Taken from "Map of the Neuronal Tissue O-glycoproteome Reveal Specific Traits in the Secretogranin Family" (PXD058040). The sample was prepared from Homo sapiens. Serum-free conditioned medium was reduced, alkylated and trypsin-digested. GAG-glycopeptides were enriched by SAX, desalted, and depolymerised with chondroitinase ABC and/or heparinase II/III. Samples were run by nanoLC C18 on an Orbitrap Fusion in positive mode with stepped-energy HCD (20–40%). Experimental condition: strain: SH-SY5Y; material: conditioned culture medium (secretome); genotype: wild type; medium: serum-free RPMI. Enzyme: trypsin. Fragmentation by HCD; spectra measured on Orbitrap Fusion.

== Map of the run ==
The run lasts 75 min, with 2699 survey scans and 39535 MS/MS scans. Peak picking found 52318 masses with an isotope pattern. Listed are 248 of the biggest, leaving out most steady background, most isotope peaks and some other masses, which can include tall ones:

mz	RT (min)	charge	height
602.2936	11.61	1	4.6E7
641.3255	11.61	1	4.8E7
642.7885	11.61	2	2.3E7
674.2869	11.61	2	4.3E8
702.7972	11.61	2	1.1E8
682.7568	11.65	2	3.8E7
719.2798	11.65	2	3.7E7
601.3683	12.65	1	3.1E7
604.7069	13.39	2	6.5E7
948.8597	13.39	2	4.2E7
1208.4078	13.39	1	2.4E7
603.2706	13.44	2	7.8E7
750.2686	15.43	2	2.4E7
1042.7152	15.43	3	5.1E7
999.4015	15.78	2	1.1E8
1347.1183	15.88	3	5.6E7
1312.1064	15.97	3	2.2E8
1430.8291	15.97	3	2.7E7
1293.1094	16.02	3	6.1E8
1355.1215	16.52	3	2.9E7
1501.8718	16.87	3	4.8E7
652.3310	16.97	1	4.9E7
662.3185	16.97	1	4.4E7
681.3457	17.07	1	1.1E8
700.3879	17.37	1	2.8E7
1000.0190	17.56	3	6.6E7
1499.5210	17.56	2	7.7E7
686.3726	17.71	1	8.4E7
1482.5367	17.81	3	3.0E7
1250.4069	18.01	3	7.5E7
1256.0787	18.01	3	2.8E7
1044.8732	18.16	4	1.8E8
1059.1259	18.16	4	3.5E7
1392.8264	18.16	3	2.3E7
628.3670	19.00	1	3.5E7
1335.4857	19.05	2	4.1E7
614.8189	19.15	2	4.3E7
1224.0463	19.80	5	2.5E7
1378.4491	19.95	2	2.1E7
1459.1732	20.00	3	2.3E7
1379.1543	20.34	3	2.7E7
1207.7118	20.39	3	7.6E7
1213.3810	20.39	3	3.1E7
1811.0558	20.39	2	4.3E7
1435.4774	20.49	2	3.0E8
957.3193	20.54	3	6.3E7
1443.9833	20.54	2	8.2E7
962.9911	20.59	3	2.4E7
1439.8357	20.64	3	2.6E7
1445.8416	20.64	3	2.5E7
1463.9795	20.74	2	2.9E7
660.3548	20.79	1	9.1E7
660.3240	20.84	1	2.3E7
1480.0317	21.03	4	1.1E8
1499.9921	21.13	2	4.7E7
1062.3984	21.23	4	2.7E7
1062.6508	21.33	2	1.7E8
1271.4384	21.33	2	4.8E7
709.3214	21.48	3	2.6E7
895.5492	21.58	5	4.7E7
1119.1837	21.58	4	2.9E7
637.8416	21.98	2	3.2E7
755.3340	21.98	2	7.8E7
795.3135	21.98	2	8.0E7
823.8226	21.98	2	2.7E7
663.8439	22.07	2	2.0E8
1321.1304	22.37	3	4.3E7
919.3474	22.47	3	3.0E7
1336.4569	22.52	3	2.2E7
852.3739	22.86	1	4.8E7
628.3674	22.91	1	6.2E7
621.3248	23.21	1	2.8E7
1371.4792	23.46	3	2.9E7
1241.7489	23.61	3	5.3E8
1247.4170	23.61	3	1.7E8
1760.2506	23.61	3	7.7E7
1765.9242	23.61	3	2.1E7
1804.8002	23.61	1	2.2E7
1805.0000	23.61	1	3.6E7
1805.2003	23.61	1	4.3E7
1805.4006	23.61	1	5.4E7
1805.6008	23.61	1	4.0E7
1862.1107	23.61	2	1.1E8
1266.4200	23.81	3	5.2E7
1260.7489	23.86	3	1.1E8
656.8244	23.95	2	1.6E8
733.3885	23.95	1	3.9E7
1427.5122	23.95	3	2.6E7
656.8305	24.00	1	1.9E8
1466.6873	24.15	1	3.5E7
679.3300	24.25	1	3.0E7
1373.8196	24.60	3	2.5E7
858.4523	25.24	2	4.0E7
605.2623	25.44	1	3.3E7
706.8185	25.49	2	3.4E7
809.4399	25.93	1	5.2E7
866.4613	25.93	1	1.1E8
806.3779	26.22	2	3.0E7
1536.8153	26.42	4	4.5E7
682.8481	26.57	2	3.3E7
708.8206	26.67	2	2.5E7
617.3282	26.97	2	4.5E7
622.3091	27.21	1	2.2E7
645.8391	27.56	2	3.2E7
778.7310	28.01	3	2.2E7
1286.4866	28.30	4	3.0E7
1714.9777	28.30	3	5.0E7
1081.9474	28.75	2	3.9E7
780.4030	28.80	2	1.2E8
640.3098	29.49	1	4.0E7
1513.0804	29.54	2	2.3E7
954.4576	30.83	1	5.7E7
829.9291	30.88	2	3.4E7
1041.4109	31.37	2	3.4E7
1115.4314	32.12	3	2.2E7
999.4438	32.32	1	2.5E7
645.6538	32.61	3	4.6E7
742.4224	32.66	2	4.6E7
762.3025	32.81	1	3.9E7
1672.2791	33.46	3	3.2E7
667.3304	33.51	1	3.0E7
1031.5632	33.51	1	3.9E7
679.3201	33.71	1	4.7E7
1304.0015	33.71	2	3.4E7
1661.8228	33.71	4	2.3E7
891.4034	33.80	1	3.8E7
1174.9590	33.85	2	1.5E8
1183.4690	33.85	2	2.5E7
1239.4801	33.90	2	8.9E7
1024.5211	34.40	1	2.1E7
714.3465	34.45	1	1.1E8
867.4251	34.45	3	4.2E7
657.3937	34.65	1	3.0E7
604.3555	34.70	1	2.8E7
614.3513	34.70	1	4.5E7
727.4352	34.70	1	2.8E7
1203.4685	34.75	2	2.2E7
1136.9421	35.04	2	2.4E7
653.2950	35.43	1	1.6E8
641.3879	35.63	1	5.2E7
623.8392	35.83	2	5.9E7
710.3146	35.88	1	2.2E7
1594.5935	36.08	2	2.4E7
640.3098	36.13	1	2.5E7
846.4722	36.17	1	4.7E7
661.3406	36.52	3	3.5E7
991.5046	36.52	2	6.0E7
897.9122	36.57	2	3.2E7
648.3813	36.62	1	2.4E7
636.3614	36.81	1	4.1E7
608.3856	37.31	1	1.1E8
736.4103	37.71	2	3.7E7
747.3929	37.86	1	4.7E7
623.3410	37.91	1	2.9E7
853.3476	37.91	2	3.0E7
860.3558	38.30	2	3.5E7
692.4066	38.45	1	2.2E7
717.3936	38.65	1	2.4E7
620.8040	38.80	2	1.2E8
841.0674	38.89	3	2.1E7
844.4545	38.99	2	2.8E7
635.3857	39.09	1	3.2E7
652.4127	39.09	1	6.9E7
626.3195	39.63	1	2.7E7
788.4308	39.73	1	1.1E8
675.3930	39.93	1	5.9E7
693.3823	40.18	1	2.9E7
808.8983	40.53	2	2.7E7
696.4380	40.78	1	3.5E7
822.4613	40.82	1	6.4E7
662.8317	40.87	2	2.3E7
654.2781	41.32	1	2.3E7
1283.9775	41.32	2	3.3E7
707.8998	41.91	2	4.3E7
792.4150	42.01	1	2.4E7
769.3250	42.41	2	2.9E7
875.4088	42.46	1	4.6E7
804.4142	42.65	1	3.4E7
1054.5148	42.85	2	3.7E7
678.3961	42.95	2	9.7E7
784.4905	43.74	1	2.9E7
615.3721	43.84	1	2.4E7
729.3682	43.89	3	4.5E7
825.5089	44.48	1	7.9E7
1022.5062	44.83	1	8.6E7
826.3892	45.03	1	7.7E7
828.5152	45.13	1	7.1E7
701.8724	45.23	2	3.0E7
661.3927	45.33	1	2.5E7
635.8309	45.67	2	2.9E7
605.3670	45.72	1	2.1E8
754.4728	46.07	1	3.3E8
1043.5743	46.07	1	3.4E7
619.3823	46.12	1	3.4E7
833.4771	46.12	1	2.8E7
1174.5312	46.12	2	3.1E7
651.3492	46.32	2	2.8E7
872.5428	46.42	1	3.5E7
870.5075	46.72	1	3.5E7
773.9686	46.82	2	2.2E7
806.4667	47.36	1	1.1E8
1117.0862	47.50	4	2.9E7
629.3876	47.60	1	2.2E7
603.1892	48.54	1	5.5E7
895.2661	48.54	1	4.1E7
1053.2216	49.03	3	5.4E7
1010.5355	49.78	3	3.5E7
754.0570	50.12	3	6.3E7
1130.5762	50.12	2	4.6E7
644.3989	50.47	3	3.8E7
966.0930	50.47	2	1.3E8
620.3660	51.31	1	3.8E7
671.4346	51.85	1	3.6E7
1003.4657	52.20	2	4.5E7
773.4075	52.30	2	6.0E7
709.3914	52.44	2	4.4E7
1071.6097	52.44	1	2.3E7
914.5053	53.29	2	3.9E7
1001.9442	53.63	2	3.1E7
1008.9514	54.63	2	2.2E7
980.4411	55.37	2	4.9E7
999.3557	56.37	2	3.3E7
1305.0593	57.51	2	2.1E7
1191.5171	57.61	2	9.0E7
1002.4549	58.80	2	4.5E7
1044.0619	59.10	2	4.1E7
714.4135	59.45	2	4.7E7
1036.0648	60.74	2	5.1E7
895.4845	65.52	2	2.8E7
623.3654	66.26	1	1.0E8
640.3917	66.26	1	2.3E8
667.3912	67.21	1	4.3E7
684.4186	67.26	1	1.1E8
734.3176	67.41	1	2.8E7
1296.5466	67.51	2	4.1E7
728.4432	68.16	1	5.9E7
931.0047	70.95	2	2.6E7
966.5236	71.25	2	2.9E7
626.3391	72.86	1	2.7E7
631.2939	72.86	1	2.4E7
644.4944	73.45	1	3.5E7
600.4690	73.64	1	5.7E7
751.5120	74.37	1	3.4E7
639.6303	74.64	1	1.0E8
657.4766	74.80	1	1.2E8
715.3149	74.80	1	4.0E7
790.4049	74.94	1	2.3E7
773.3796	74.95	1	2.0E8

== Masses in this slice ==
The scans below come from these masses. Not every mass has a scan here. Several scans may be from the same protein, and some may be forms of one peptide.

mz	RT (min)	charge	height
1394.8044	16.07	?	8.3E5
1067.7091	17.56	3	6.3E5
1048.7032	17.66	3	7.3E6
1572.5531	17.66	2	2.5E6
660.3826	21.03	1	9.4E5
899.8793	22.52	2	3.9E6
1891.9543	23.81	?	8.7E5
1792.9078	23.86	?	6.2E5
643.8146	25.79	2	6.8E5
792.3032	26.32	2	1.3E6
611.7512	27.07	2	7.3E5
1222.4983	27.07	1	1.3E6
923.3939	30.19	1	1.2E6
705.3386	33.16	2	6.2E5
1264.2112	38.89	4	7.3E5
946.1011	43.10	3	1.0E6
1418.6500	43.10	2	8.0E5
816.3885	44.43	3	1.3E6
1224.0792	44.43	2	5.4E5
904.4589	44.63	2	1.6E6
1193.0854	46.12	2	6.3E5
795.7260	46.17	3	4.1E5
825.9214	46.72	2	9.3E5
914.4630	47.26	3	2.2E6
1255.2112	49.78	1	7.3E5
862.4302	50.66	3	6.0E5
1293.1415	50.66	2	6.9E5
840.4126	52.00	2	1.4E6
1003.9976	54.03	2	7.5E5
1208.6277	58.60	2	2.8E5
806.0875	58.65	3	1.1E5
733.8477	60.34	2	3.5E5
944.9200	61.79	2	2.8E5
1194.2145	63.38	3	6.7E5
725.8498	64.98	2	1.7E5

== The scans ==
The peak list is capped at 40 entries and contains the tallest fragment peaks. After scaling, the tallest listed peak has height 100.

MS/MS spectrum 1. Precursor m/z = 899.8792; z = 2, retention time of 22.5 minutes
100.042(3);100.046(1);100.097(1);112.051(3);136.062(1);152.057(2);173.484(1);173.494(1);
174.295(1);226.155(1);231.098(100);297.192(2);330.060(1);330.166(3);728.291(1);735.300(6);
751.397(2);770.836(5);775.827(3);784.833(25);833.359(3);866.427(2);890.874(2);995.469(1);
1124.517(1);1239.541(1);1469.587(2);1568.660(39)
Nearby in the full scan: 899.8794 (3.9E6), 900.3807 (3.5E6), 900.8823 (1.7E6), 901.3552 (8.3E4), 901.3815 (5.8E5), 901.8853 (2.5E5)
Ranked matches:
1. APKPEDIDEEDDDVPD: firm, 99%
From: Transcription factor BTF3 homolog 4 (BTF3L4, Q96K17)
Explained peaks:
226.155 → int. PK
231.098 → y2
297.192 → b3
330.166 → y3
735.300 → b13(2+)
751.397 → b7
775.827 → b14-18(2+)
784.833 → b14(2+)
833.359 → b15(2+)
866.427 → b8
890.874 → precursor-18(2+)
995.469 → b9
1124.517 → b10
1239.541 → b11
1469.587 → b13
1568.660 → b14

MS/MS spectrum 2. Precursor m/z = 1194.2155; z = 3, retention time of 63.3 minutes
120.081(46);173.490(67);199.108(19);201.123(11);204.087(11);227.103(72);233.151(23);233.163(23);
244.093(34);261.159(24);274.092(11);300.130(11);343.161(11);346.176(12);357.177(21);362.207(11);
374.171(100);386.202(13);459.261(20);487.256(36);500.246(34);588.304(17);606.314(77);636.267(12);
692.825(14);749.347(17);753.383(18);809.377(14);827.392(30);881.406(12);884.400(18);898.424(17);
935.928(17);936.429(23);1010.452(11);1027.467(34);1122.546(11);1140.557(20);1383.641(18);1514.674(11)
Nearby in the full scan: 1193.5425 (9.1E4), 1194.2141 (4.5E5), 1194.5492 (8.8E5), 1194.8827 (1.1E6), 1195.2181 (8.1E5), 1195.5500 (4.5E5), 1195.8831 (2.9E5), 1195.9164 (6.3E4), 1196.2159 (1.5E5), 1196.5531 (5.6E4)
Ranked matches:
1. SLGQNPTEAELQDMINEVDADGNGTIDFPEFLT: good, 90%
From: Calmodulin-1 (CALM1, P0DP23)
Explained peaks:
120.081 → imm F
199.108 → int. PT
201.123 → b2
227.103 → int. PE
233.151 → y2
233.163 → int. FL-28
244.093 → int. QD
261.159 → int. FL
300.130 → int. GQN
343.161 → int. NEV
357.177 → int. LQD
362.207 → y3-18
374.171 → int. FPE
386.202 → b4
487.256 → int. PEFL
500.246 → b5
588.304 → y5-18
606.314 → y5
753.383 → y6
809.377 → b8-18
827.392 → b8
881.406 → b9-17
898.424 → b9
1010.452 → b10-17
1027.467 → b10
1122.546 → b11-18
1140.557 → b11
1383.641 → b13
1514.674 → b14

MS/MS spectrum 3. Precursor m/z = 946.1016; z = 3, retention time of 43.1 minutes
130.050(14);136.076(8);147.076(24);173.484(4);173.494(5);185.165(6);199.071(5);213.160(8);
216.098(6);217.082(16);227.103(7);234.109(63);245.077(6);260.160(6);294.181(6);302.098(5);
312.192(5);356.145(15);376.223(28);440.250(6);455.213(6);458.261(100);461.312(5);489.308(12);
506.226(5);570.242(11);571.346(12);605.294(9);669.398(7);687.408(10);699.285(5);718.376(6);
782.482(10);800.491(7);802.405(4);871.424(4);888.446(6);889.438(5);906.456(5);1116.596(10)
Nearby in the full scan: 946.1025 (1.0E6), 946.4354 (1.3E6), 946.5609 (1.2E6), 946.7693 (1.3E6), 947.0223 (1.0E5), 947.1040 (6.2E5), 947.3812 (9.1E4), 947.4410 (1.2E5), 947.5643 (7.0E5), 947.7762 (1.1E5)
Ranked matches:
1. VLDNYLTSPLPEEVDETSAEDEGVSQ: good, 90%
From: Chloride intracellular channel protein 1 (CLIC1, O00299)
Explained peaks:
130.050 → y1-17
136.076 → imm Y
147.076 → y1
185.165 → a2
213.160 → b2
216.098 → y2-18
217.082 → y2-17
234.109 → y2
302.098 → int. DEG
356.145 → int. PEE
455.213 → int. PEEV
506.226 → int. LDNY
570.242 → int. PEEVD
605.294 → b5
699.285 → int. PEEVDE
718.376 → b6
802.405 → b7-17
888.446 → b8-18
889.438 → b8-17
906.456 → b8
1116.596 → b10

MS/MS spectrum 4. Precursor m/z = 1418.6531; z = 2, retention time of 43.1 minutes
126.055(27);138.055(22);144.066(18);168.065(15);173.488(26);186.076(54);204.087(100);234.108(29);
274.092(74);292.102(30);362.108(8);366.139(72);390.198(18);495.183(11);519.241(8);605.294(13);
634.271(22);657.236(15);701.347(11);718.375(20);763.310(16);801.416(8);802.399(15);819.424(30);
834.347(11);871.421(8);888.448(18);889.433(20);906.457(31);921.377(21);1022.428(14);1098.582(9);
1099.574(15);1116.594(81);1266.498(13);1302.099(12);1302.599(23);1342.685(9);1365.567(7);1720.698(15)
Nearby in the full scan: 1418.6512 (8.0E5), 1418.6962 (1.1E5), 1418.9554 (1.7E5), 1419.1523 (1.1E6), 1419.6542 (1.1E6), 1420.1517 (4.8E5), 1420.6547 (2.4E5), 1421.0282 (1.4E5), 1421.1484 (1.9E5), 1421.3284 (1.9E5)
Same neutral mass as scan 3, at another charge and at about the same time. The peaks in common include that scan's b5, b6, b8, b10 and y2.
Ranked matches:
1. VLDNYLTSPLPEEVDETSAEDEGVSQ: firm, 99%
From: Chloride intracellular channel protein 1 (CLIC1, O00299)
Explained peaks:
234.108 → y2
390.198 → y4
519.241 → y5
605.294 → b5
634.271 → y6
701.347 → b6-17
718.375 → b6
763.310 → y7
801.416 → b7-18
802.399 → b7-17
819.424 → b7
834.347 → y8
888.448 → b8-18
889.433 → b8-17
906.457 → b8
921.377 → y9
1022.428 → y10
1098.582 → b10-18
1099.574 → b10-17
1116.594 → b10
1266.498 → y12
1342.685 → b12
1365.567 → y13
1720.698 → y16

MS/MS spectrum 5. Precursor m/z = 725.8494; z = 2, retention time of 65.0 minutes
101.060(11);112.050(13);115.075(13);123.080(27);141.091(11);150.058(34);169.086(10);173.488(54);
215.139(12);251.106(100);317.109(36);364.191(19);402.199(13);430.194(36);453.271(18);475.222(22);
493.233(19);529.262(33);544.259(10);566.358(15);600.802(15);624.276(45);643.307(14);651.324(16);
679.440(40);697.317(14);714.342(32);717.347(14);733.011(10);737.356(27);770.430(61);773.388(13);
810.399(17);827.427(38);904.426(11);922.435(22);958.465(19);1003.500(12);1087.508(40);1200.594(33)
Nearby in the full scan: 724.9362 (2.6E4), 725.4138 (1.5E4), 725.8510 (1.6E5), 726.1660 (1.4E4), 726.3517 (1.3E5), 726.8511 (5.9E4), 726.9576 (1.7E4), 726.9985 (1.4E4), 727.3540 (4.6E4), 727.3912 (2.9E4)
Ranked matches:
1. SNDIVNAIMELTM: firm, 99%
From: Nascent polypeptide-associated complex subunit alpha (NACA, Q13765) (or a close relative)
Explained peaks:
150.058 → y1
215.139 → int. LT
251.106 → y2
317.109 → b3
364.191 → y3
402.199 → a4
430.194 → b4
475.222 → y4-18
493.233 → y4
529.262 → b5
624.276 → y5
643.307 → b6
697.317 → b7-17
714.342 → b7
737.356 → y6
810.399 → b8-17
827.427 → b8
904.426 → y8-18
922.435 → y8
958.465 → b9
1003.500 → y9-18
1087.508 → b10
1200.594 → b11

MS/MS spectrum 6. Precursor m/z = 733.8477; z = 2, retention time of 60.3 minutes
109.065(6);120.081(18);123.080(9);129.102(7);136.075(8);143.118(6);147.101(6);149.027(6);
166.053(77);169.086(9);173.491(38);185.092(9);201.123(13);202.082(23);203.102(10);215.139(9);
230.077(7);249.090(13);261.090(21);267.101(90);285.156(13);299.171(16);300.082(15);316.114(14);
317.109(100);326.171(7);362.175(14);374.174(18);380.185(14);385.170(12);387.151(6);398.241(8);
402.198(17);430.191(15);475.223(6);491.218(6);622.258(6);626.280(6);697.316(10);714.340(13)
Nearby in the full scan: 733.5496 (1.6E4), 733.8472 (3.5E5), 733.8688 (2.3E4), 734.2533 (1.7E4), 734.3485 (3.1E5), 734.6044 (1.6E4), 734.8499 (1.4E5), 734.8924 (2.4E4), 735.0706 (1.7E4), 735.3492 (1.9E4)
Relative to scan 5, this peptide measures about 16.00 Da heavier. Shared peaks include scan 5's b3, b4 and b7. Moved by the same mass: that scan's y1 to 166.053, y2 to 267.101, y3 to 380.185.
Ranked matches:
1. SNDIVNAIMELTM(ox): firm, 99%
From: Nascent polypeptide-associated complex subunit alpha (NACA, Q13765) (or a close relative)
Explained peaks:
166.053 → y1
202.082 → b2
203.102 → y2-64
215.139 → int. LT
230.077 → int. ND
249.090 → y2-18
261.090 → int. ME
267.101 → y2
285.156 → int. VNA
299.171 → int. NAI
300.082 → b3-17
317.109 → b3
362.175 → y3-18
374.174 → int. IME
380.185 → y3
398.241 → int. IVNA
402.198 → a4
430.191 → b4
475.223 → int. MELT
491.218 → y4-18
622.258 → y5-18
626.280 → b6-17
697.316 → b7-17
714.340 → b7

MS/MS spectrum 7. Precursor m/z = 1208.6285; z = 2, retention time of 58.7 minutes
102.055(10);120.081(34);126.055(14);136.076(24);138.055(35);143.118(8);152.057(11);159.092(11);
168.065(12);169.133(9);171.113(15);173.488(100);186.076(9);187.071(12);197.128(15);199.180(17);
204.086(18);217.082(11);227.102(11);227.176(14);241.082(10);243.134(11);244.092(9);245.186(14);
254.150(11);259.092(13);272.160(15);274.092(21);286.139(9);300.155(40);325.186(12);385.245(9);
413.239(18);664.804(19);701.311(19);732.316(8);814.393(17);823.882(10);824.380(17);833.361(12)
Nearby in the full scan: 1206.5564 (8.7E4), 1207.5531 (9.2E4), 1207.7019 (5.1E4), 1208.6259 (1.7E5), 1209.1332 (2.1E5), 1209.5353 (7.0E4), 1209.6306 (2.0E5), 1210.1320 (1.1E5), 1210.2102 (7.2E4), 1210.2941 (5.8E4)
Ranked matches:
1. VATAQDDITGDGTTSNVLIIGELL: tentative, 60%
From: T-complex protein 1 subunit zeta (CCT6A, P40227), if the peptide is right
Explained peaks:
102.055 → imm E
143.118 → a2
171.113 → b2
227.176 → y2-18
245.186 → y2
254.150 → b3-18
272.160 → b3
325.186 → b4-18
413.239 → y4-18
701.311 → b7
814.393 → b8

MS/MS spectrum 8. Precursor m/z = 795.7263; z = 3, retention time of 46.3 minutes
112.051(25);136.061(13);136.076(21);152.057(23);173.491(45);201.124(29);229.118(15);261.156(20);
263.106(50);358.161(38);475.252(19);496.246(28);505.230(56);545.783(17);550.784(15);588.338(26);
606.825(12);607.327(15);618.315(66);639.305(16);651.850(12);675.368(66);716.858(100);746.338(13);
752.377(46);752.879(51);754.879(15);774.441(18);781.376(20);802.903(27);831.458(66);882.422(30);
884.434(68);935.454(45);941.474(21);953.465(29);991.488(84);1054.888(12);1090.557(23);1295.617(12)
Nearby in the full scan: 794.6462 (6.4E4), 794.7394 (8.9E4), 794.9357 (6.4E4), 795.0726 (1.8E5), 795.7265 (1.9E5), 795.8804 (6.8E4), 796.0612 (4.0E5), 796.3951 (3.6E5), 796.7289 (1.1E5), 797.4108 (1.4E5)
Ranked matches:
1. DIEFIYTAPSSAVC(cam)GVSLDVGGK: firm, 99%
From: Metalloproteinase inhibitor 2 (TIMP2, P16035)
Explained peaks:
136.076 → imm Y
201.124 → a2
229.118 → b2
261.156 → y3
358.161 → b3
475.252 → y5
496.246 → y10(2+)
505.230 → b4
545.783 → y11(2+)
588.338 → y6
618.315 → b5
675.368 → y7
716.858 → y15(2+)
752.377 → y16(2+)
752.879 → y16(2+)+i
774.441 → y8
781.376 → b6
802.903 → y17(2+)
831.458 → y9
882.422 → b7
884.434 → y18(2+)
935.454 → b8-18
953.465 → b8
991.488 → y10
1090.557 → y11
1295.617 → b12

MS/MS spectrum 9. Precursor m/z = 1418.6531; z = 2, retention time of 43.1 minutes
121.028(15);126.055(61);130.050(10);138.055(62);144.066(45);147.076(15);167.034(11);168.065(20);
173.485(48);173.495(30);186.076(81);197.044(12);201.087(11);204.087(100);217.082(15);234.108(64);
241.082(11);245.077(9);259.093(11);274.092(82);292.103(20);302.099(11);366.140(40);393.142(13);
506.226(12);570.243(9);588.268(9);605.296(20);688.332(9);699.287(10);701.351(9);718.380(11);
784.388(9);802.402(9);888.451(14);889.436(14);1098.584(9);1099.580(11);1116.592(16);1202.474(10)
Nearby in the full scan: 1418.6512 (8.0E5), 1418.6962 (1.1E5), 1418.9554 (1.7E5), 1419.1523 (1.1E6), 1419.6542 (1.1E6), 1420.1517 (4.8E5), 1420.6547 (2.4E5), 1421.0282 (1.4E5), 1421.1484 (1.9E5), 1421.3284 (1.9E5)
Same precursor as scan 4 and at about the same time. The peaks in common include that scan's b5, b6, b10 and y2.
Ranked matches:
1. VLDNYLTSPLPEEVDETSAEDEGVSQ: tentative, 60%
From: Chloride intracellular channel protein 1 (CLIC1, O00299), if the peptide is right
Explained peaks:
130.050 → y1-17
147.076 → y1
217.082 → y2-17
234.108 → y2
302.099 → int. DEG
393.142 → int. DNY
506.226 → int. LDNY
570.243 → int. PEEVD
588.268 → b5-17
605.296 → b5
699.287 → int. PEEVDE
701.351 → b6-17
718.380 → b6
802.402 → b7-17
888.451 → b8-18
889.436 → b8-17
1098.584 → b10-18
1099.580 → b10-18+i
1116.592 → b10

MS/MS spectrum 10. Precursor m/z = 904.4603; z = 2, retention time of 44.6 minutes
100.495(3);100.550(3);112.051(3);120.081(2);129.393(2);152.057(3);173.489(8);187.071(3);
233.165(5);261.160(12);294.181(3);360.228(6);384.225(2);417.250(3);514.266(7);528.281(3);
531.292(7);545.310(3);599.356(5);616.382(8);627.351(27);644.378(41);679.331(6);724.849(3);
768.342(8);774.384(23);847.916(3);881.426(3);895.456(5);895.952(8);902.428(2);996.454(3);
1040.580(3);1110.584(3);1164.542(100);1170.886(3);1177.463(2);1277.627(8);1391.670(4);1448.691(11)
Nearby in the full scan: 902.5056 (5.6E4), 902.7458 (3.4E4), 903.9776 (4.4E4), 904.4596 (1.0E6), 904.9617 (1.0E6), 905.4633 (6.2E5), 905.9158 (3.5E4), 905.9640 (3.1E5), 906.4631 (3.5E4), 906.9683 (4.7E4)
Ranked matches:
1. LFVGNLPADITEDEFK: firm, 99%
From: Splicing factor, proline- and glutamine-rich (SFPQ, P23246)
Explained peaks:
120.081 → imm F
187.071 → int. AD
233.165 → a2
261.160 → b2
294.181 → y2
360.228 → b3
384.225 → int. VGNL
417.250 → b4
514.266 → b5-17
531.292 → b5
616.382 → a6
627.351 → b6-17
644.378 → b6
724.849 → y13(2+)
768.342 → y6
774.384 → y14(2+)
847.916 → y15(2+)
881.426 → y7
895.456 → precursor-18(2+)
895.952 → precursor-17(2+)
996.454 → y8
1040.580 → b10
1164.542 → y10
1277.627 → y11
1391.670 → y12
1448.691 → y13

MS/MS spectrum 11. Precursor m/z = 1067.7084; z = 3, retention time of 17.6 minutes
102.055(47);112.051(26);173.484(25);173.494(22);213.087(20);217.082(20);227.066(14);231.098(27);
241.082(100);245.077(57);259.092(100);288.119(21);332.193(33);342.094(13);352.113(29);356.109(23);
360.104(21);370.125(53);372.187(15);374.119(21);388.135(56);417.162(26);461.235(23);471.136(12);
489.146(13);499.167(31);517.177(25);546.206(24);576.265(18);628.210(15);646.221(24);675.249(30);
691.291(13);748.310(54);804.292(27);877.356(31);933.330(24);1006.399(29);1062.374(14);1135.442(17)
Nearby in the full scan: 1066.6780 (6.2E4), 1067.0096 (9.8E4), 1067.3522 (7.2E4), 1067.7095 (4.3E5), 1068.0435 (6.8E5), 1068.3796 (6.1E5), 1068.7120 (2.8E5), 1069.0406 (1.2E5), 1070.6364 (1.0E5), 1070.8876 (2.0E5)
Ranked matches:
1. (cam)-TEEEEEEEEEEEEDDEEEEGDDEGQK: fair, 65%
2. TEE(cam)EEEEEEEEEEDDEEEEGDDEGQK: speculative, 5%
The peaks do not settle the modification site.
From: Apoptotic chromatin condensation inducer in the nucleus (ACIN1, Q9UKV3), if the peptide is right
Explained peaks (first sequence):
102.055 → imm E
288.119 → b2
332.193 → y3
342.094 → int. EDD-18
356.109 → int. EED-18
360.104 → int. EDD
370.125 → int. EEE-18
374.119 → int. EED
388.135 → int. EEE
417.162 → b3
461.235 → y4
489.146 → int. EEDD
517.177 → int. EEEE
546.206 → b4
576.265 → y5
675.249 → b5
691.291 → y6
748.310 → y7
804.292 → b6
877.356 → y8
933.330 → b7
1006.399 → y9
1062.374 → b8
1135.442 → y10

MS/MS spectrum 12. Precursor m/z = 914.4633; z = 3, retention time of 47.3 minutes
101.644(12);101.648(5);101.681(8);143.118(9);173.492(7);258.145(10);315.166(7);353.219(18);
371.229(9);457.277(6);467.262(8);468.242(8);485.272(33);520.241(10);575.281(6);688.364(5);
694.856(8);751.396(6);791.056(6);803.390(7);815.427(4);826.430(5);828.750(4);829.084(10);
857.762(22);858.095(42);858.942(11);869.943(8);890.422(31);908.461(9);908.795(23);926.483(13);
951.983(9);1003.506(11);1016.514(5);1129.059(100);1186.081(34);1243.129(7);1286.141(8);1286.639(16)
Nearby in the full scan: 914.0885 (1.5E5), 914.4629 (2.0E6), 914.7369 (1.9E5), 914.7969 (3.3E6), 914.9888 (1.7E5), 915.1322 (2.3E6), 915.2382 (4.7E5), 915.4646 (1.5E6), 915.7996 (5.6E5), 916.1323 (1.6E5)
Ranked matches:
1. GISLNPEQWSQLKEQISDIDDAVR: firm, 99%
From: Activated RNA polymerase II transcriptional coactivator p15 (SUB1, P53999)
Explained peaks:
143.118 → a2
258.145 → b3
315.166 → int. SLN
353.219 → b4-18
371.229 → b4
457.277 → a5
467.262 → b5-18
468.242 → b5-17
485.272 → b5
575.281 → y5
688.364 → y6
694.856 → y12(2+)
751.396 → y13(2+)
803.390 → y7
815.427 → y14(2+)
828.750 → y21(3+)
829.084 → y21(3+)+i
857.762 → y22(3+)
858.095 → y22(3+)+i
858.942 → y15(2+)
869.943 → b15(2+)
890.422 → y8
908.461 → precursor-18(3+)
908.795 → precursor-17(3+)
926.483 → b16(2+)
951.983 → y16(2+)
1003.506 → y9
1129.059 → y19(2+)
1186.081 → y20(2+)
1286.141 → y22(2+)
1286.639 → y22(2+)+i

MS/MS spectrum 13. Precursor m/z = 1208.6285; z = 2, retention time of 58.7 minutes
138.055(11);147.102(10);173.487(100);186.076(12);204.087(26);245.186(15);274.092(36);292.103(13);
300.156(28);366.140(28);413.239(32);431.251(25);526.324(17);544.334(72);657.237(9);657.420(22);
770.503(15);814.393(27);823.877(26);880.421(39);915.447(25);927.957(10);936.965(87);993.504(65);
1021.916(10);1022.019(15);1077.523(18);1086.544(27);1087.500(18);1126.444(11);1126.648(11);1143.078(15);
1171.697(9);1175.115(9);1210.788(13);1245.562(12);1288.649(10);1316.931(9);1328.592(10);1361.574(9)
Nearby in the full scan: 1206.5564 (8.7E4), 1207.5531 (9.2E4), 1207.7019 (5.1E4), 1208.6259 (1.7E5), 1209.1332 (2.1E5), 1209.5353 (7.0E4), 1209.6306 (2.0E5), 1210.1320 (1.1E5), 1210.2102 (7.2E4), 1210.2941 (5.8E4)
Ranked matches:
1. VATAQDDITGDGTTSNVLIIGELL: good, 90%
From: T-complex protein 1 subunit zeta (CCT6A, P40227)
Explained peaks:
245.186 → y2
300.156 → int. IGE
413.239 → y4-18
431.251 → y4
526.324 → y5-18
544.334 → y5
657.420 → y6
770.503 → y7
814.393 → b8
915.447 → b9
1087.500 → b11
1171.697 → y11
1245.562 → b13
1328.592 → b14-18

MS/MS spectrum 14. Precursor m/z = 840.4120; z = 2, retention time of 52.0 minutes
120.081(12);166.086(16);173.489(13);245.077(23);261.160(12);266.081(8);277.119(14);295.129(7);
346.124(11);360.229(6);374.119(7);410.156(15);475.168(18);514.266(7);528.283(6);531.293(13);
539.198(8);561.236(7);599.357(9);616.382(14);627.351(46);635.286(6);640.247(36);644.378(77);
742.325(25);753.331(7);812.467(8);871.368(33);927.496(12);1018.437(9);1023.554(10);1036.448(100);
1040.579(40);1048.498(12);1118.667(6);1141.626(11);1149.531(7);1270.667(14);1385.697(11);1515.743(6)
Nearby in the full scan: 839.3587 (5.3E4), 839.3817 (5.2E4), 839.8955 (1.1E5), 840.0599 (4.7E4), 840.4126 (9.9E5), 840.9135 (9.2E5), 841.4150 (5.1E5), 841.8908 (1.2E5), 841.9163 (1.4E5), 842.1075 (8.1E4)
Compared with scan 10, the neutral mass is about 128.10 Da lighter. The peaks in common include scan 10's b2, b3, b5, b6 and b10. Shifted by that mass: scan 10's y2 to 166.086 (y1 here), y6 to 640.247 (y5 here), y7 to 753.331 (y6 here), y10 to 1036.448 (y9 here), y11 to 1149.531 (y10 here).
Ranked matches:
1. LFVGNLPADITEDEF: firm, 99%
From: Splicing factor, proline- and glutamine-rich (SFPQ, P23246)
Explained peaks:
120.081 → imm F
166.086 → y1
245.077 → int. ED
261.160 → b2
277.119 → y2-18
295.129 → y2
346.124 → int. TED
360.229 → b3
374.119 → int. EDE
410.156 → y3
475.168 → int. TEDE
514.266 → b5-17
531.293 → b5
539.198 → y4
616.382 → a6
627.351 → b6-17
640.247 → y5
644.378 → b6
753.331 → y6
812.467 → b8
927.496 → b9
1018.437 → y9-18
1023.554 → b10-17
1036.448 → y9
1040.579 → b10
1141.626 → b11
1149.531 → y10
1270.667 → b12
1385.697 → b13

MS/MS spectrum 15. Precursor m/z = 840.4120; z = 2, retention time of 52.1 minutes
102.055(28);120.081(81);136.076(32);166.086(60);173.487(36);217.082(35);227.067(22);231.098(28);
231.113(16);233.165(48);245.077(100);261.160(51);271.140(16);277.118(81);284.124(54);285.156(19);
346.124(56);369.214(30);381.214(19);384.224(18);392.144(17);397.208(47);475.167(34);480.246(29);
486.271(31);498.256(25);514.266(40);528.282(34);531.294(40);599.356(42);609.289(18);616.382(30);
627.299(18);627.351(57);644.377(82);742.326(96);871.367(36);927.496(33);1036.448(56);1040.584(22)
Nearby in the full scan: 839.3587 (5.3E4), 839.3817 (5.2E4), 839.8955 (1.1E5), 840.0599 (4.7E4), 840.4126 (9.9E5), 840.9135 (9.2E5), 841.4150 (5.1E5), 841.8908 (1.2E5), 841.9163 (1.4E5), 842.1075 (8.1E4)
Same precursor as scan 14 and at about the same time. The peaks in common include scan 14's b2, b5, b6, b9, b10, y1 and y9.
Ranked matches:
1. LFVGNLPADITEDEF: good, 90%
From: Splicing factor, proline- and glutamine-rich (SFPQ, P23246)
Explained peaks:
102.055 → imm E
120.081 → imm F
166.086 → y1
217.082 → int. ED-28
227.067 → int. ED-18
231.098 → int. TE
233.165 → a2
245.077 → int. ED
261.160 → b2
271.140 → int. VGN
277.118 → y2-18
284.124 → int. PAD
285.156 → int. GNL
346.124 → int. TED
384.224 → int. VGNL
392.144 → y3-18
397.208 → int. LPAD
475.167 → int. TEDE
498.256 → int. PADIT
514.266 → b5-17
531.294 → b5
616.382 → a6
627.299 → int. PADITE
627.351 → b6-17
644.377 → b6
927.496 → b9
1036.448 → y9
1040.584 → b10

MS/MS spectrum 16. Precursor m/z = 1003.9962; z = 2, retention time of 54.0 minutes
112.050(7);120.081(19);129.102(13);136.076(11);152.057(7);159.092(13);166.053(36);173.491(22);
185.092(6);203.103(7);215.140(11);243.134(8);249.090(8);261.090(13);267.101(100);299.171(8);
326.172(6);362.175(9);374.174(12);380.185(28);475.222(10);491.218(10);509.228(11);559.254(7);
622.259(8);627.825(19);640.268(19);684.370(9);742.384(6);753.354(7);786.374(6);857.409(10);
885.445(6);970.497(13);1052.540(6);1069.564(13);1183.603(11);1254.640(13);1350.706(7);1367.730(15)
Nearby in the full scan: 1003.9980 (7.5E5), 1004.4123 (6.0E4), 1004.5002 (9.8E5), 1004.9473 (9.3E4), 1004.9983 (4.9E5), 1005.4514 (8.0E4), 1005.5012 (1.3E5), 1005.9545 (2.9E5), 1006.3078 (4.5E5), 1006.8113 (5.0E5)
Compared with scan 6, the neutral mass is about 540.30 Da heavier. The peaks in common include scan 6's y1, y2 and y3. Moved by the same mass: that scan's b2 to 742.384 (b7 here), b3 to 857.409 (b8 here), b4 to 970.497 (b9 here), b7 to 1254.640 (b12 here).
Ranked matches:
1. ALKNNSNDIVNAIMELTM(ox): firm, 99%
From: Nascent polypeptide-associated complex subunit alpha (NACA, Q13765)
Explained peaks:
166.053 → y1
203.103 → y2-64
215.140 → int. LT
243.134 → int. EL
249.090 → y2-18
261.090 → int. ME
267.101 → y2
299.171 → int. NAI
362.175 → y3-18
374.174 → int. IME
380.185 → y3
475.222 → int. MELT
491.218 → y4-18
509.228 → y4
622.259 → y5-18
627.825 → b12(2+)
640.268 → y5
684.370 → b13(2+)
742.384 → b7
753.354 → y6
857.409 → b8
970.497 → b9
1052.540 → b10-17
1069.564 → b10
1183.603 → b11
1254.640 → b12
1350.706 → b13-17
1367.730 → b13

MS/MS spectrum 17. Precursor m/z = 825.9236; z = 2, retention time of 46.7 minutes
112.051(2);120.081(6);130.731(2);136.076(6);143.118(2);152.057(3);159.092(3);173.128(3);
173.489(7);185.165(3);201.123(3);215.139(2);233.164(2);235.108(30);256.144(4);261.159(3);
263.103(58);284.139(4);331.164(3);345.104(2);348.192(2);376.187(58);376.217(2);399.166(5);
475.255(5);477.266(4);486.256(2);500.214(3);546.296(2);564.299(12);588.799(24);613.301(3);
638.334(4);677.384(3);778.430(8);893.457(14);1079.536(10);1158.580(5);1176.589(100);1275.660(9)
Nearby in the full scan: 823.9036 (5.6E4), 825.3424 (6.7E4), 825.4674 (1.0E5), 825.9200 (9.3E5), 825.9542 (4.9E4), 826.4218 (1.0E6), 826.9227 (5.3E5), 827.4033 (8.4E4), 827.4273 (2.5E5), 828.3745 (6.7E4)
Ranked matches:
1. DFIVPWDTLSTTQK: firm, 99%
From: Metalloproteinase inhibitor 2 (TIMP2, P16035)
Explained peaks:
120.081 → imm F
159.092 → imm W
173.128 → int. LS-28
201.123 → int. LS
215.139 → int. TL
233.164 → int. FI-28
235.108 → a2
256.144 → int. PW-28
261.159 → int. FI
263.103 → b2
284.139 → int. PW
348.192 → a3
376.187 → b3
376.217 → y3
399.166 → int. PWD
475.255 → b4
477.266 → y4
500.214 → int. PWDT
564.299 → y5
588.799 → y10(2+)
613.301 → int. PWDTL
638.334 → y11(2+)
677.384 → y6
778.430 → y7
893.457 → y8
1079.536 → y9
1158.580 → y10-18
1176.589 → y10
1275.660 → y11

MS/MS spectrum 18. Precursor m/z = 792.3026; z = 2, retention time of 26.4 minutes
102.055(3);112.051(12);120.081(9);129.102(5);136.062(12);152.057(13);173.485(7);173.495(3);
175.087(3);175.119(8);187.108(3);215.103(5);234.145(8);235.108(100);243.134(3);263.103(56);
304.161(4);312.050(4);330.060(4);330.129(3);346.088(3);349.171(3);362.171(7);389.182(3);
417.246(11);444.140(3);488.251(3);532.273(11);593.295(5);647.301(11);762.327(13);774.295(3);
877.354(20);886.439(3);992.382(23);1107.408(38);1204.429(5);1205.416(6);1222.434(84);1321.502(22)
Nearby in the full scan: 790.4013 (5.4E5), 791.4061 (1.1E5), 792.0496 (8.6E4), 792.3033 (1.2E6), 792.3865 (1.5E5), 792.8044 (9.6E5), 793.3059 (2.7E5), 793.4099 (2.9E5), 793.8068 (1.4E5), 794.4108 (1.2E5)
Ranked matches:
1. DFVDDDDDDDLER: firm, 99%
From: Spermatogenesis-defective protein 39 homolog (VIPAS39, Q9H9C1)
Explained peaks:
102.055 → imm E
120.081 → imm F
175.119 → y1
187.108 → int. VD-28
215.103 → int. VD
235.108 → a2
243.134 → int. LE
263.103 → b2
304.161 → y2
330.129 → int. VDD
346.088 → int. DDD
362.171 → b3
417.246 → y3
532.273 → y4
647.301 → y5
762.327 → y6
877.354 → y7
992.382 → y8
1107.408 → y9
1204.429 → y10-18
1205.416 → y10-17
1222.434 → y10
1321.502 → y11

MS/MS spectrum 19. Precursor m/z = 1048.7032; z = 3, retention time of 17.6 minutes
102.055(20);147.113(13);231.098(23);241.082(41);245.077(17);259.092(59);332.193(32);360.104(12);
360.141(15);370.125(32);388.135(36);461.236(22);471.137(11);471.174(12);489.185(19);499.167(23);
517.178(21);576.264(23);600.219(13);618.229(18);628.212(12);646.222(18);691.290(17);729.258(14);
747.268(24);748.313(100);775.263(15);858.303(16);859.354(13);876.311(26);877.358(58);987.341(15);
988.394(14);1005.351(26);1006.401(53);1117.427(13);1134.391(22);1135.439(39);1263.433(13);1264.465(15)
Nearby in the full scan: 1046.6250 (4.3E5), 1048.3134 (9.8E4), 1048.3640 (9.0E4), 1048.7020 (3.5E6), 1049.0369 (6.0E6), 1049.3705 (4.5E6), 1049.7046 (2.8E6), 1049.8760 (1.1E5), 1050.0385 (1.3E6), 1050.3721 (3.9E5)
Ranked matches:
1. TEEEEEEEEEEEEDDEEEEGDDEGQK: firm, 99%
From: Apoptotic chromatin condensation inducer in the nucleus (ACIN1, Q9UKV3)
Explained peaks:
102.055 → imm E
147.113 → y1
231.098 → b2
241.082 → int. EE-18
245.077 → int. ED
259.092 → int. EE
332.193 → y3
360.104 → int. EDD
360.141 → b3
370.125 → int. EEE-18
388.135 → int. EEE
461.236 → y4
471.174 → b4-18
489.185 → b4
517.178 → int. EEEE
576.264 → y5
600.219 → b5-18
618.229 → b5
691.290 → y6
729.258 → b6-18
747.268 → b6
748.313 → y7
858.303 → b7-18
876.311 → b7
877.358 → y8
987.341 → b8-18
988.394 → y9-18
1005.351 → b8
1006.401 → y9
1117.427 → y10-18
1134.391 → b9
1135.439 → y10
1263.433 → b10

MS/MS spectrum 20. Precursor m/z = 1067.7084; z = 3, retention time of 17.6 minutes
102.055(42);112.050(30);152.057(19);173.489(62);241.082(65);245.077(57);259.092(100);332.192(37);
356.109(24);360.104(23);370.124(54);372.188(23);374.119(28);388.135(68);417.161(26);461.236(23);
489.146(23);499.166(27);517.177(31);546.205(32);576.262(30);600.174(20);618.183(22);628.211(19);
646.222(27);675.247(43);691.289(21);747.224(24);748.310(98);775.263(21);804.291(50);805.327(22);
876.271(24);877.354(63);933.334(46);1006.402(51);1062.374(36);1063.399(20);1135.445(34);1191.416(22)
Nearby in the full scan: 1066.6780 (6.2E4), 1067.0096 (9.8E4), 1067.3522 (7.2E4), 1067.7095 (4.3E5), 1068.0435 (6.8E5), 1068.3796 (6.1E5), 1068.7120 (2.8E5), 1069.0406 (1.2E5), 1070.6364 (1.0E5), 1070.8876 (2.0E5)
Relative to scan 19, this peptide measures about 57.02 Da heavier. The peaks in common include that scan's y3, y4, y5, y6, y7, y8, y9 and y10. Moved by the same mass: that scan's b3 to 417.161, b4 to 546.205, b5 to 675.247, b6 to 804.291, b7 to 933.334.
Ranked matches:
1. (cam)-TEEEEEEEEEEEEDDEEEEGDDEGQK: fair, 75%
From: Apoptotic chromatin condensation inducer in the nucleus (ACIN1, Q9UKV3), if the peptide is right
Explained peaks:
102.055 → imm E
241.082 → int. EE-18
245.077 → int. ED
259.092 → int. EE
332.192 → y3
356.109 → int. EED-18
360.104 → int. EDD
370.124 → int. EEE-18
374.119 → int. EED
388.135 → int. EEE
417.161 → b3
461.236 → y4
489.146 → int. EEDD
517.177 → int. EEEE
546.205 → b4
576.262 → y5
675.247 → b5
691.289 → y6
748.310 → y7
804.291 → b6
877.354 → y8
933.334 → b7
1006.402 → y9
1062.374 → b8
1135.445 → y10
1191.416 → b9

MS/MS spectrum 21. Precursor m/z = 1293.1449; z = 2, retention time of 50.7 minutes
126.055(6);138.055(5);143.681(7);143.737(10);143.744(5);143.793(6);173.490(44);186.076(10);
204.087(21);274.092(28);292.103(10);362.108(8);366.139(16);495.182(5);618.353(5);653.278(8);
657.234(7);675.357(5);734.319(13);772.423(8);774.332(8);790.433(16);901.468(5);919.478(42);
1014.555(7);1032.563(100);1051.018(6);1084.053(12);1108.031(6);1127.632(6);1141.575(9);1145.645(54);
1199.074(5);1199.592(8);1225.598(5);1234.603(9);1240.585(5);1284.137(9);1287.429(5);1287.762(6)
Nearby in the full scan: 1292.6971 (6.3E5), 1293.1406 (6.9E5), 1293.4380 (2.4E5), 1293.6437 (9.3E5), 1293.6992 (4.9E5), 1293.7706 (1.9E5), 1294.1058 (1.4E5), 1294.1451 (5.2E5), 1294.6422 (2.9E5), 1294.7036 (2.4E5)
Compared with scan 12, this peptide measures about 156.09 Da lighter. Moved by the same mass, divided by the ion's charge: scan 12's y8 to 734.319 (y7 here), y19(2+) to 1051.018 (y18(2+) here), y20(2+) to 1108.031 (y19(2+) here).
Ranked matches:
1. GISLNPEQWSQLKEQISDIDDAV: good, 85%
From: Activated RNA polymerase II transcriptional coactivator p15 (SUB1, P53999)
Explained peaks:
734.319 → y7
1051.018 → y18(2+)
1084.053 → b19(2+)
1108.031 → y19(2+)
1141.575 → b20(2+)
1199.074 → b21(2+)
1199.592 → y21-17(2+)
1225.598 → b22-18(2+)
1234.603 → b22(2+)
1240.585 → b11
1284.137 → precursor-18(2+)

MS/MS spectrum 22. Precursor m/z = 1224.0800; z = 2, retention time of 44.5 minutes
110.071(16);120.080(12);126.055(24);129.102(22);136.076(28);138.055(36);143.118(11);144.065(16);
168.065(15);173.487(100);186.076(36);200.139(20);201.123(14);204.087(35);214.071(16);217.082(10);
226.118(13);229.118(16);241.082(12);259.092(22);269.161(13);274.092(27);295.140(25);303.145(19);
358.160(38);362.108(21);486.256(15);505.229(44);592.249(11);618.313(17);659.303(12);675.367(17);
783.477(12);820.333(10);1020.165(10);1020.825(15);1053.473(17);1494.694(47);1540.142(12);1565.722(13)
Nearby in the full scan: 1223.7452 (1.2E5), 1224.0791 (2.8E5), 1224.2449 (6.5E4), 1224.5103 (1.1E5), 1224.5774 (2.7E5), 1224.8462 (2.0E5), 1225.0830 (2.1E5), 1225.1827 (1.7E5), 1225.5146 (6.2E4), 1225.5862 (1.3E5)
Ranked matches:
1. DIEFIYTAPSSAVC(cys)GVSLDVGGK: tentative, 40%
From: Metalloproteinase inhibitor 2 (TIMP2, P16035), if the peptide is right
Explained peaks:
120.080 → imm F
129.102 → y1-18
136.076 → imm Y
201.123 → a2
229.118 → b2
358.160 → b3
505.229 → b4
618.313 → b5
675.367 → y7
1053.473 → y10
1494.694 → y15
1565.722 → y16

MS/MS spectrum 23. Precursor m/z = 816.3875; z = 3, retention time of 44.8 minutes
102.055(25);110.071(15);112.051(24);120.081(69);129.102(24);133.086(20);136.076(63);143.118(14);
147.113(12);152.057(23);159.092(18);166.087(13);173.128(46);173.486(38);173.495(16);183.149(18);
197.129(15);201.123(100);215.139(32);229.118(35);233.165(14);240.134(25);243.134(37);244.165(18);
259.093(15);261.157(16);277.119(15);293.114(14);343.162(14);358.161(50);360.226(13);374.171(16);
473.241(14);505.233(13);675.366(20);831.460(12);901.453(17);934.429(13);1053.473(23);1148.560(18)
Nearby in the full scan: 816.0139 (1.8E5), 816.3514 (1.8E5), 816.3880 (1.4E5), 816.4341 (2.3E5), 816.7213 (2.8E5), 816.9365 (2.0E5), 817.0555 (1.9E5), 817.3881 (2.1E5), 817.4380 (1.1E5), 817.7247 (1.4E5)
Ranked matches:
1. DIEFIYTAPSSAVC(cys)GVSLDVGGK: tentative, 40%
From: Metalloproteinase inhibitor 2 (TIMP2, P16035), if the peptide is right
Explained peaks:
102.055 → imm E
120.081 → imm F
129.102 → y1-18
136.076 → imm Y
147.113 → y1
201.123 → a2
215.139 → int. IE-28
229.118 → b2
243.134 → int. IE
261.157 → y3
277.119 → int. EF
343.162 → int. APSS
358.161 → b3
360.226 → y4
505.233 → b4
675.366 → y7
831.460 → y9
1053.473 → y10

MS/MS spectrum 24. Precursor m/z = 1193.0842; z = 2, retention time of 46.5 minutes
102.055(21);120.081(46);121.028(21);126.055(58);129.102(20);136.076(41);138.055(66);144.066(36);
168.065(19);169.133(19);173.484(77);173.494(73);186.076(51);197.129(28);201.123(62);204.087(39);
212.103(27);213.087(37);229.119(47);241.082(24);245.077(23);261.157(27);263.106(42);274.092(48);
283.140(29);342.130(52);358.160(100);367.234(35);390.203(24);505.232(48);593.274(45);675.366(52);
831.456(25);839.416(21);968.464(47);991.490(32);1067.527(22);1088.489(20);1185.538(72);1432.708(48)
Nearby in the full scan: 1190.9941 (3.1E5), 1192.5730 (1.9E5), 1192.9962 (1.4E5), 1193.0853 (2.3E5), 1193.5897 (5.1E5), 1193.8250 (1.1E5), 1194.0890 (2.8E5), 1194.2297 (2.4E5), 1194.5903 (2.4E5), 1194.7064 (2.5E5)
Same neutral mass as scan 8, in a different charge state and at about the same time. Shared peaks include that scan's b2, b3, b4, y3, y7, y9 and y10.
Ranked matches:
1. DIEFIYTAPSSAVC(cam)GVSLDVGGK: good, 90%
From: Metalloproteinase inhibitor 2 (TIMP2, P16035)
Explained peaks:
102.055 → imm E
120.081 → imm F
129.102 → y1-18
136.076 → imm Y
201.123 → a2
229.119 → b2
261.157 → y3
358.160 → b3
390.203 → int. IEF
505.232 → b4
675.366 → y7
831.456 → y9
991.490 → y10
1432.708 → y15

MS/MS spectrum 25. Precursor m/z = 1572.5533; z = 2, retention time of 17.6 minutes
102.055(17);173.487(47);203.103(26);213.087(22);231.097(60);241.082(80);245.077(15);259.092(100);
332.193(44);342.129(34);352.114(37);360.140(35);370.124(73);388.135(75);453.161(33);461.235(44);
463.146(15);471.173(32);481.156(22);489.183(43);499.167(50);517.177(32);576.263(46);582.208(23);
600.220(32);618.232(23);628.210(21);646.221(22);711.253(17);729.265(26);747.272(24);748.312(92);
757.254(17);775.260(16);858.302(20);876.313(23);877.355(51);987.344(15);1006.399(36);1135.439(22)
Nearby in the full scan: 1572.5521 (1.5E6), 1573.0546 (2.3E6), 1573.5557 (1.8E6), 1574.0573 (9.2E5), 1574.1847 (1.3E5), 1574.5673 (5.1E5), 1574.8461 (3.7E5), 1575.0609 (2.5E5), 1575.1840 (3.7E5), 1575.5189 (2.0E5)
The same neutral mass as scan 19, in a different charge state and at about the same time. The peaks in common include scan 19's b7, y3, y4, y5, y7, y8, y9 and y10.
Ranked matches:
1. TEEEEEEEEEEEEDDEEEEGDDEGQK: firm, 99%
From: Apoptotic chromatin condensation inducer in the nucleus (ACIN1, Q9UKV3)
Explained peaks:
102.055 → imm E
203.103 → a2
213.087 → b2-18
231.097 → b2
241.082 → int. EE-18
245.077 → int. ED
259.092 → int. EE
332.193 → y3
342.129 → b3-18
360.140 → b3
370.124 → int. EEE-18
388.135 → int. EEE
461.235 → y4
471.173 → b4-18
489.183 → b4
517.177 → int. EEEE
576.263 → y5
600.220 → b5-18
729.265 → b6-18
747.272 → b6
748.312 → y7
858.302 → b7-18
876.313 → b7
877.355 → y8
987.344 → b8-18
1006.399 → y9
1135.439 → y10

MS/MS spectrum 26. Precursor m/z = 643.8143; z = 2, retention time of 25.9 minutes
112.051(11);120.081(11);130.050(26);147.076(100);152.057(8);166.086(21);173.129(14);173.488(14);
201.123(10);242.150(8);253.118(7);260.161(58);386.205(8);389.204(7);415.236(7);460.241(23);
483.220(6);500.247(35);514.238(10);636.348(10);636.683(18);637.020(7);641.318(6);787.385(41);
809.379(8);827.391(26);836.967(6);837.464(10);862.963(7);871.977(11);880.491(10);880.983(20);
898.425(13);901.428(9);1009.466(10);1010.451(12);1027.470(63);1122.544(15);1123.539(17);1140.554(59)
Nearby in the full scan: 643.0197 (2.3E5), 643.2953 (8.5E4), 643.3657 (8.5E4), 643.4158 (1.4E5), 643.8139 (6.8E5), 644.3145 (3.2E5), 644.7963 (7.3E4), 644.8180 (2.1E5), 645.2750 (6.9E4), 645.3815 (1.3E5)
Against scan 2, the neutral mass is about 2294.01 Da lighter. Shared peaks include scan 2's b2, b4, b5, b8, b9, b10 and b11.
Ranked matches:
1. SLGQNPTEAELQ: firm, 99%
From: Calmodulin-1 (CALM1, P0DP23)
Explained peaks:
130.050 → y1-17
147.076 → y1
173.129 → a2
201.123 → b2
242.150 → y2-18
260.161 → y2
386.205 → b4
389.204 → y3
460.241 → y4
483.220 → b5-17
500.247 → b5
641.318 → int. PTEAEL
787.385 → y7
809.379 → b8-18
827.391 → b8
898.425 → b9
901.428 → y8
1009.466 → b10-18
1010.451 → b10-17
1027.470 → b10
1122.544 → b11-18
1123.539 → b11-18+i
1140.554 → b11

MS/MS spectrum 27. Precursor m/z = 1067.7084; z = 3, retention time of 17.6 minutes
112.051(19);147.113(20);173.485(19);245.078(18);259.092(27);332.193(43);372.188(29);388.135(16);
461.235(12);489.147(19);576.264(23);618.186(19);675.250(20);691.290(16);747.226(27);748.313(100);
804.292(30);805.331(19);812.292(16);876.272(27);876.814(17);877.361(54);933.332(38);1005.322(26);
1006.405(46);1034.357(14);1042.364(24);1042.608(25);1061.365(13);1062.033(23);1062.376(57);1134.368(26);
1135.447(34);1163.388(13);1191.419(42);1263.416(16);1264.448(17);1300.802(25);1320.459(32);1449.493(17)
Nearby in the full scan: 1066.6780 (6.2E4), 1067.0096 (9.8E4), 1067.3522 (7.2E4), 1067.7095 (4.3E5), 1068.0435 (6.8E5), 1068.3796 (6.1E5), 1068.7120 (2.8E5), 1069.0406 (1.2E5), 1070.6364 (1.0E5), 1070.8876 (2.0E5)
Compared with scan 25, this peptide measures about 57.01 Da heavier. Recurring here: scan 25's y3, y4, y5, y7, y8, y9 and y10. Shifted by that mass: scan 25's b6 to 804.292, b7 to 933.332.
Ranked matches:
1. (cam)-TEEEEEEEEEEEEDDEEEEGDDEGQK: fair, 70%
From: Apoptotic chromatin condensation inducer in the nucleus (ACIN1, Q9UKV3), if the peptide is right
Explained peaks:
147.113 → y1
245.078 → int. ED
259.092 → int. EE
332.193 → y3
388.135 → int. EEE
461.235 → y4
489.147 → int. EEDD
576.264 → y5
675.250 → b5
691.290 → y6
748.313 → y7
804.292 → b6
812.292 → y14(2+)
876.814 → y15(2+)
877.361 → y8
933.332 → b7
1006.405 → y9
1061.365 → y18-18(2+)
1062.033 → precursor-17(3+)
1062.376 → b8
1135.447 → y10
1191.419 → b9
1320.459 → b10
1449.493 → b11

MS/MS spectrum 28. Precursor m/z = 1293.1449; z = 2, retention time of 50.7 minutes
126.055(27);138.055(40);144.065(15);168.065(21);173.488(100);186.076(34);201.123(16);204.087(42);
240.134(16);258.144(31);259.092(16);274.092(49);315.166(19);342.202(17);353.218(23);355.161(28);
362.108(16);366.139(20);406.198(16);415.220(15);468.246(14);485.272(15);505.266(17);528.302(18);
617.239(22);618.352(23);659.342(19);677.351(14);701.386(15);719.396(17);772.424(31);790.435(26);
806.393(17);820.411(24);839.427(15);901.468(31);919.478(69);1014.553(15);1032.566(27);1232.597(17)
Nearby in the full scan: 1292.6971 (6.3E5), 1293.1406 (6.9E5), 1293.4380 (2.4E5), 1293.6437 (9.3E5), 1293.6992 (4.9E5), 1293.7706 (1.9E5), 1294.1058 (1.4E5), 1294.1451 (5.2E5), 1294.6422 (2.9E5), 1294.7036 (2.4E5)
Ranked matches:
1. GISLNPEQWSQLKEQISDIDDAV: tentative, 60%
From: Activated RNA polymerase II transcriptional coactivator p15 (SUB1, P53999), if the peptide is right
Explained peaks:
240.134 → b3-18
258.144 → b3
353.218 → b4-18
468.246 → b5-17
485.272 → b5
839.427 → b8
1232.597 → y11

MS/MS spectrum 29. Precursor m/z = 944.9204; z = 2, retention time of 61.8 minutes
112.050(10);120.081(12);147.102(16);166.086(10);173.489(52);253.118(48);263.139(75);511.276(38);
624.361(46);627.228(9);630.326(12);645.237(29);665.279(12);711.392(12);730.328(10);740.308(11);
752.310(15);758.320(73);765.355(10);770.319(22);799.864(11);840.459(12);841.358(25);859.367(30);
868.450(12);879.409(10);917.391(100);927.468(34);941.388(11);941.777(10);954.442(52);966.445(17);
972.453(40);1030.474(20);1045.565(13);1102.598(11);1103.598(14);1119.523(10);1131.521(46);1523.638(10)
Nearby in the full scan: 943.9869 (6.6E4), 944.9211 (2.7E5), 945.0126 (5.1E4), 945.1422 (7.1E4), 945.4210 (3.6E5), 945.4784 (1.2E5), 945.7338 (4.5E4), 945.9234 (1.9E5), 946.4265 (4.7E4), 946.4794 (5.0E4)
Ranked matches:
1. DEDGDLITIFDSSDLSF: firm, 99%
From: Protein TFG (TFG, Q92734)
Explained peaks:
120.081 → imm F
166.086 → y1
253.118 → y2
627.228 → b6-18
645.237 → b6
730.328 → a7
740.308 → b7-18
752.310 → y7-18
758.320 → b7
770.319 → y7
841.358 → b8-18
859.367 → b8
917.391 → y8
954.442 → b9-18
972.453 → b9
1030.474 → y9
1119.523 → b10
1131.521 → y10
1523.638 → b14

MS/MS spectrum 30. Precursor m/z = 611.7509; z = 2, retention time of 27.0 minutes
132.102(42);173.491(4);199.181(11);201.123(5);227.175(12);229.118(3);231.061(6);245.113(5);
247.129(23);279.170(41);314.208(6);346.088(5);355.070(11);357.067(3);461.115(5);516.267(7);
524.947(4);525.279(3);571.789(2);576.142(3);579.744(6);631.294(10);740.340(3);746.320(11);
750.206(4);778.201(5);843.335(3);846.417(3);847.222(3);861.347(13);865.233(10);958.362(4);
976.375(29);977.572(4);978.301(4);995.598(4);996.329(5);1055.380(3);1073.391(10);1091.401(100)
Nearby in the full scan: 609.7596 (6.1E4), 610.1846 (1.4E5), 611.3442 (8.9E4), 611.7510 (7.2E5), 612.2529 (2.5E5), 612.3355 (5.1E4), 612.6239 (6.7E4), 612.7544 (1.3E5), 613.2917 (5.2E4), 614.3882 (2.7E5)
Ranked matches:
1. ILSSDDDDDDI: firm, 99%
From: 17S U2 SnRNP complex component HTATSF1 (HTATSF1, O43719)
Explained peaks:
132.102 → y1
199.181 → a2
201.123 → int. LS
227.175 → b2
229.118 → y2-18
231.061 → int. DD
247.129 → y2
314.208 → b3
346.088 → int. DDD
461.115 → int. DDDD
516.267 → b5
631.294 → b6
746.320 → b7
843.335 → b8-18
861.347 → b8
958.362 → b9-18
976.375 → b9
996.329 → y9
1073.391 → b10-18
1091.401 → b10

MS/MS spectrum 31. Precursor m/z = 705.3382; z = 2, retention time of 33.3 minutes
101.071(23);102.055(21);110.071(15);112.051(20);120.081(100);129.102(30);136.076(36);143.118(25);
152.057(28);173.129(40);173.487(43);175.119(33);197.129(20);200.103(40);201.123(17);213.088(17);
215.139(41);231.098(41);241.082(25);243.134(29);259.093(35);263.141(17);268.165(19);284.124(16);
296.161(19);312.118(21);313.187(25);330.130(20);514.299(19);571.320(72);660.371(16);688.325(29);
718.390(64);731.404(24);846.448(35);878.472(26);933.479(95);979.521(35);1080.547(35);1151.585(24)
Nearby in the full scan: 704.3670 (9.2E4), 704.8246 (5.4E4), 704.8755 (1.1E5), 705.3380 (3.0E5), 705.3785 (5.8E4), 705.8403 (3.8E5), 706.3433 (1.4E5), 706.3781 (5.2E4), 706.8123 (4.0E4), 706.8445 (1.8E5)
Ranked matches:
1. EEAFSQFGPIER: firm, 99%
From: Splicing factor, proline- and glutamine-rich (SFPQ, P23246)
Explained peaks:
101.071 → imm Q
102.055 → a1
120.081 → imm F
175.119 → y1
215.139 → int. IE-28
231.098 → a2
241.082 → b2-18
243.134 → int. IE
259.093 → b2
268.165 → int. GPI
312.118 → b3-18
330.130 → b3
514.299 → y4
571.320 → y5
718.390 → y6
846.448 → y7
933.479 → y8
1080.547 → y9
1151.585 → y10

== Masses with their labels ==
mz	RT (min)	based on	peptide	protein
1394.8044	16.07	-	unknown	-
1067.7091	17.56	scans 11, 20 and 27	(cam)-TEEEEEEEEEEEEDDEEEEGDDEGQK (uncertain)	ACIN1, if the peptide is right
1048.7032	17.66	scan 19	TEEEEEEEEEEEEDDEEEEGDDEGQK	ACIN1
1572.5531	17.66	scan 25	TEEEEEEEEEEEEDDEEEEGDDEGQK	ACIN1
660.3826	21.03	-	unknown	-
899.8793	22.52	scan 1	APKPEDIDEEDDDVPD	BTF3L4
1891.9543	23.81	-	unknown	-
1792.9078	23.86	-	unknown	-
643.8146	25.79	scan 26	SLGQNPTEAELQ	CALM1
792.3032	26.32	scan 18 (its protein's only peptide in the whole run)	DFVDDDDDDDLER	VIPAS39 (rests on one peptide)
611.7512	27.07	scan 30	ILSSDDDDDDI	HTATSF1
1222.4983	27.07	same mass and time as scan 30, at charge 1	ILSSDDDDDDI	HTATSF1
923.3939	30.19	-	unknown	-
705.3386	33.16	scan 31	EEAFSQFGPIER	SFPQ
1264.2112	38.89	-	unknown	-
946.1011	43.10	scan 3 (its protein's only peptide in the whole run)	VLDNYLTSPLPEEVDETSAEDEGVSQ	CLIC1 (rests on one peptide)
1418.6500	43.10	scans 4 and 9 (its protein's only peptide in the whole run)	VLDNYLTSPLPEEVDETSAEDEGVSQ	CLIC1 (rests on one peptide)
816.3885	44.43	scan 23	DIEFIYTAPSSAVC(cys)GVSLDVGGK (only a guess)	TIMP2, if the peptide is right
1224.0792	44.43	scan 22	DIEFIYTAPSSAVC(cys)GVSLDVGGK (only a guess)	TIMP2, if the peptide is right
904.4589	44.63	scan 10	LFVGNLPADITEDEFK	SFPQ
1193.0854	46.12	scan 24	DIEFIYTAPSSAVC(cam)GVSLDVGGK	TIMP2
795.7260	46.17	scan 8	DIEFIYTAPSSAVC(cam)GVSLDVGGK	TIMP2
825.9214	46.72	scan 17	DFIVPWDTLSTTQK	TIMP2
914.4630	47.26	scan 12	GISLNPEQWSQLKEQISDIDDAVR	SUB1
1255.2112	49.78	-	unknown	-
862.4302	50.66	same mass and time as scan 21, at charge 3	GISLNPEQWSQLKEQISDIDDAV	SUB1
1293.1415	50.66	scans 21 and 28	GISLNPEQWSQLKEQISDIDDAV	SUB1
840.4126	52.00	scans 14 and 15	LFVGNLPADITEDEF	SFPQ
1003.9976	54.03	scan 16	ALKNNSNDIVNAIMELTM(ox)	NACA
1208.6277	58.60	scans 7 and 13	VATAQDDITGDGTTSNVLIIGELL	CCT6A
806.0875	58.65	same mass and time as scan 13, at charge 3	VATAQDDITGDGTTSNVLIIGELL	CCT6A
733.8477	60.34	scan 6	SNDIVNAIMELTM(ox)	NACA (or a close relative)
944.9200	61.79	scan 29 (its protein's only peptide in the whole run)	DEDGDLITIFDSSDLSF	TFG (rests on one peptide)
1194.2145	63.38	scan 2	SLGQNPTEAELQDMINEVDADGNGTIDFPEFLT	CALM1
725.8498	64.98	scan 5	SNDIVNAIMELTM	NACA (or a close relative)

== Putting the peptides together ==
- Scans 2 and 26: 2 peptides of Calmodulin-1 (CALM1, P0DP23). These scans cover residues 39-71 of its 149 residues.
- Scans 5, 6 and 16: 2 peptides of Nascent polypeptide-associated complex subunit alpha (NACA, Q13765). These scans cover residues 198-215 of its 215 residues. 1 of the peptides could also come from a close relative.
- Scans 8, 17 and 24: 2 peptides of Metalloproteinase inhibitor 2 (TIMP2, P16035). These scans cover residues 85-107 and 128-141 of its 220 residues. Scans 22 and 23 may belong here too.
- Scans 10, 14, 15 and 31: 3 peptides of Splicing factor, proline- and glutamine-rich (SFPQ, P23246). These scans cover residues 299-314 and 388-399 of its 707 residues.
- Scans 12 and 21: 2 peptides of Activated RNA polymerase II transcriptional coactivator p15 (SUB1, P53999). These scans cover residues 102-125 of its 127 residues. Scan 28 may belong here too.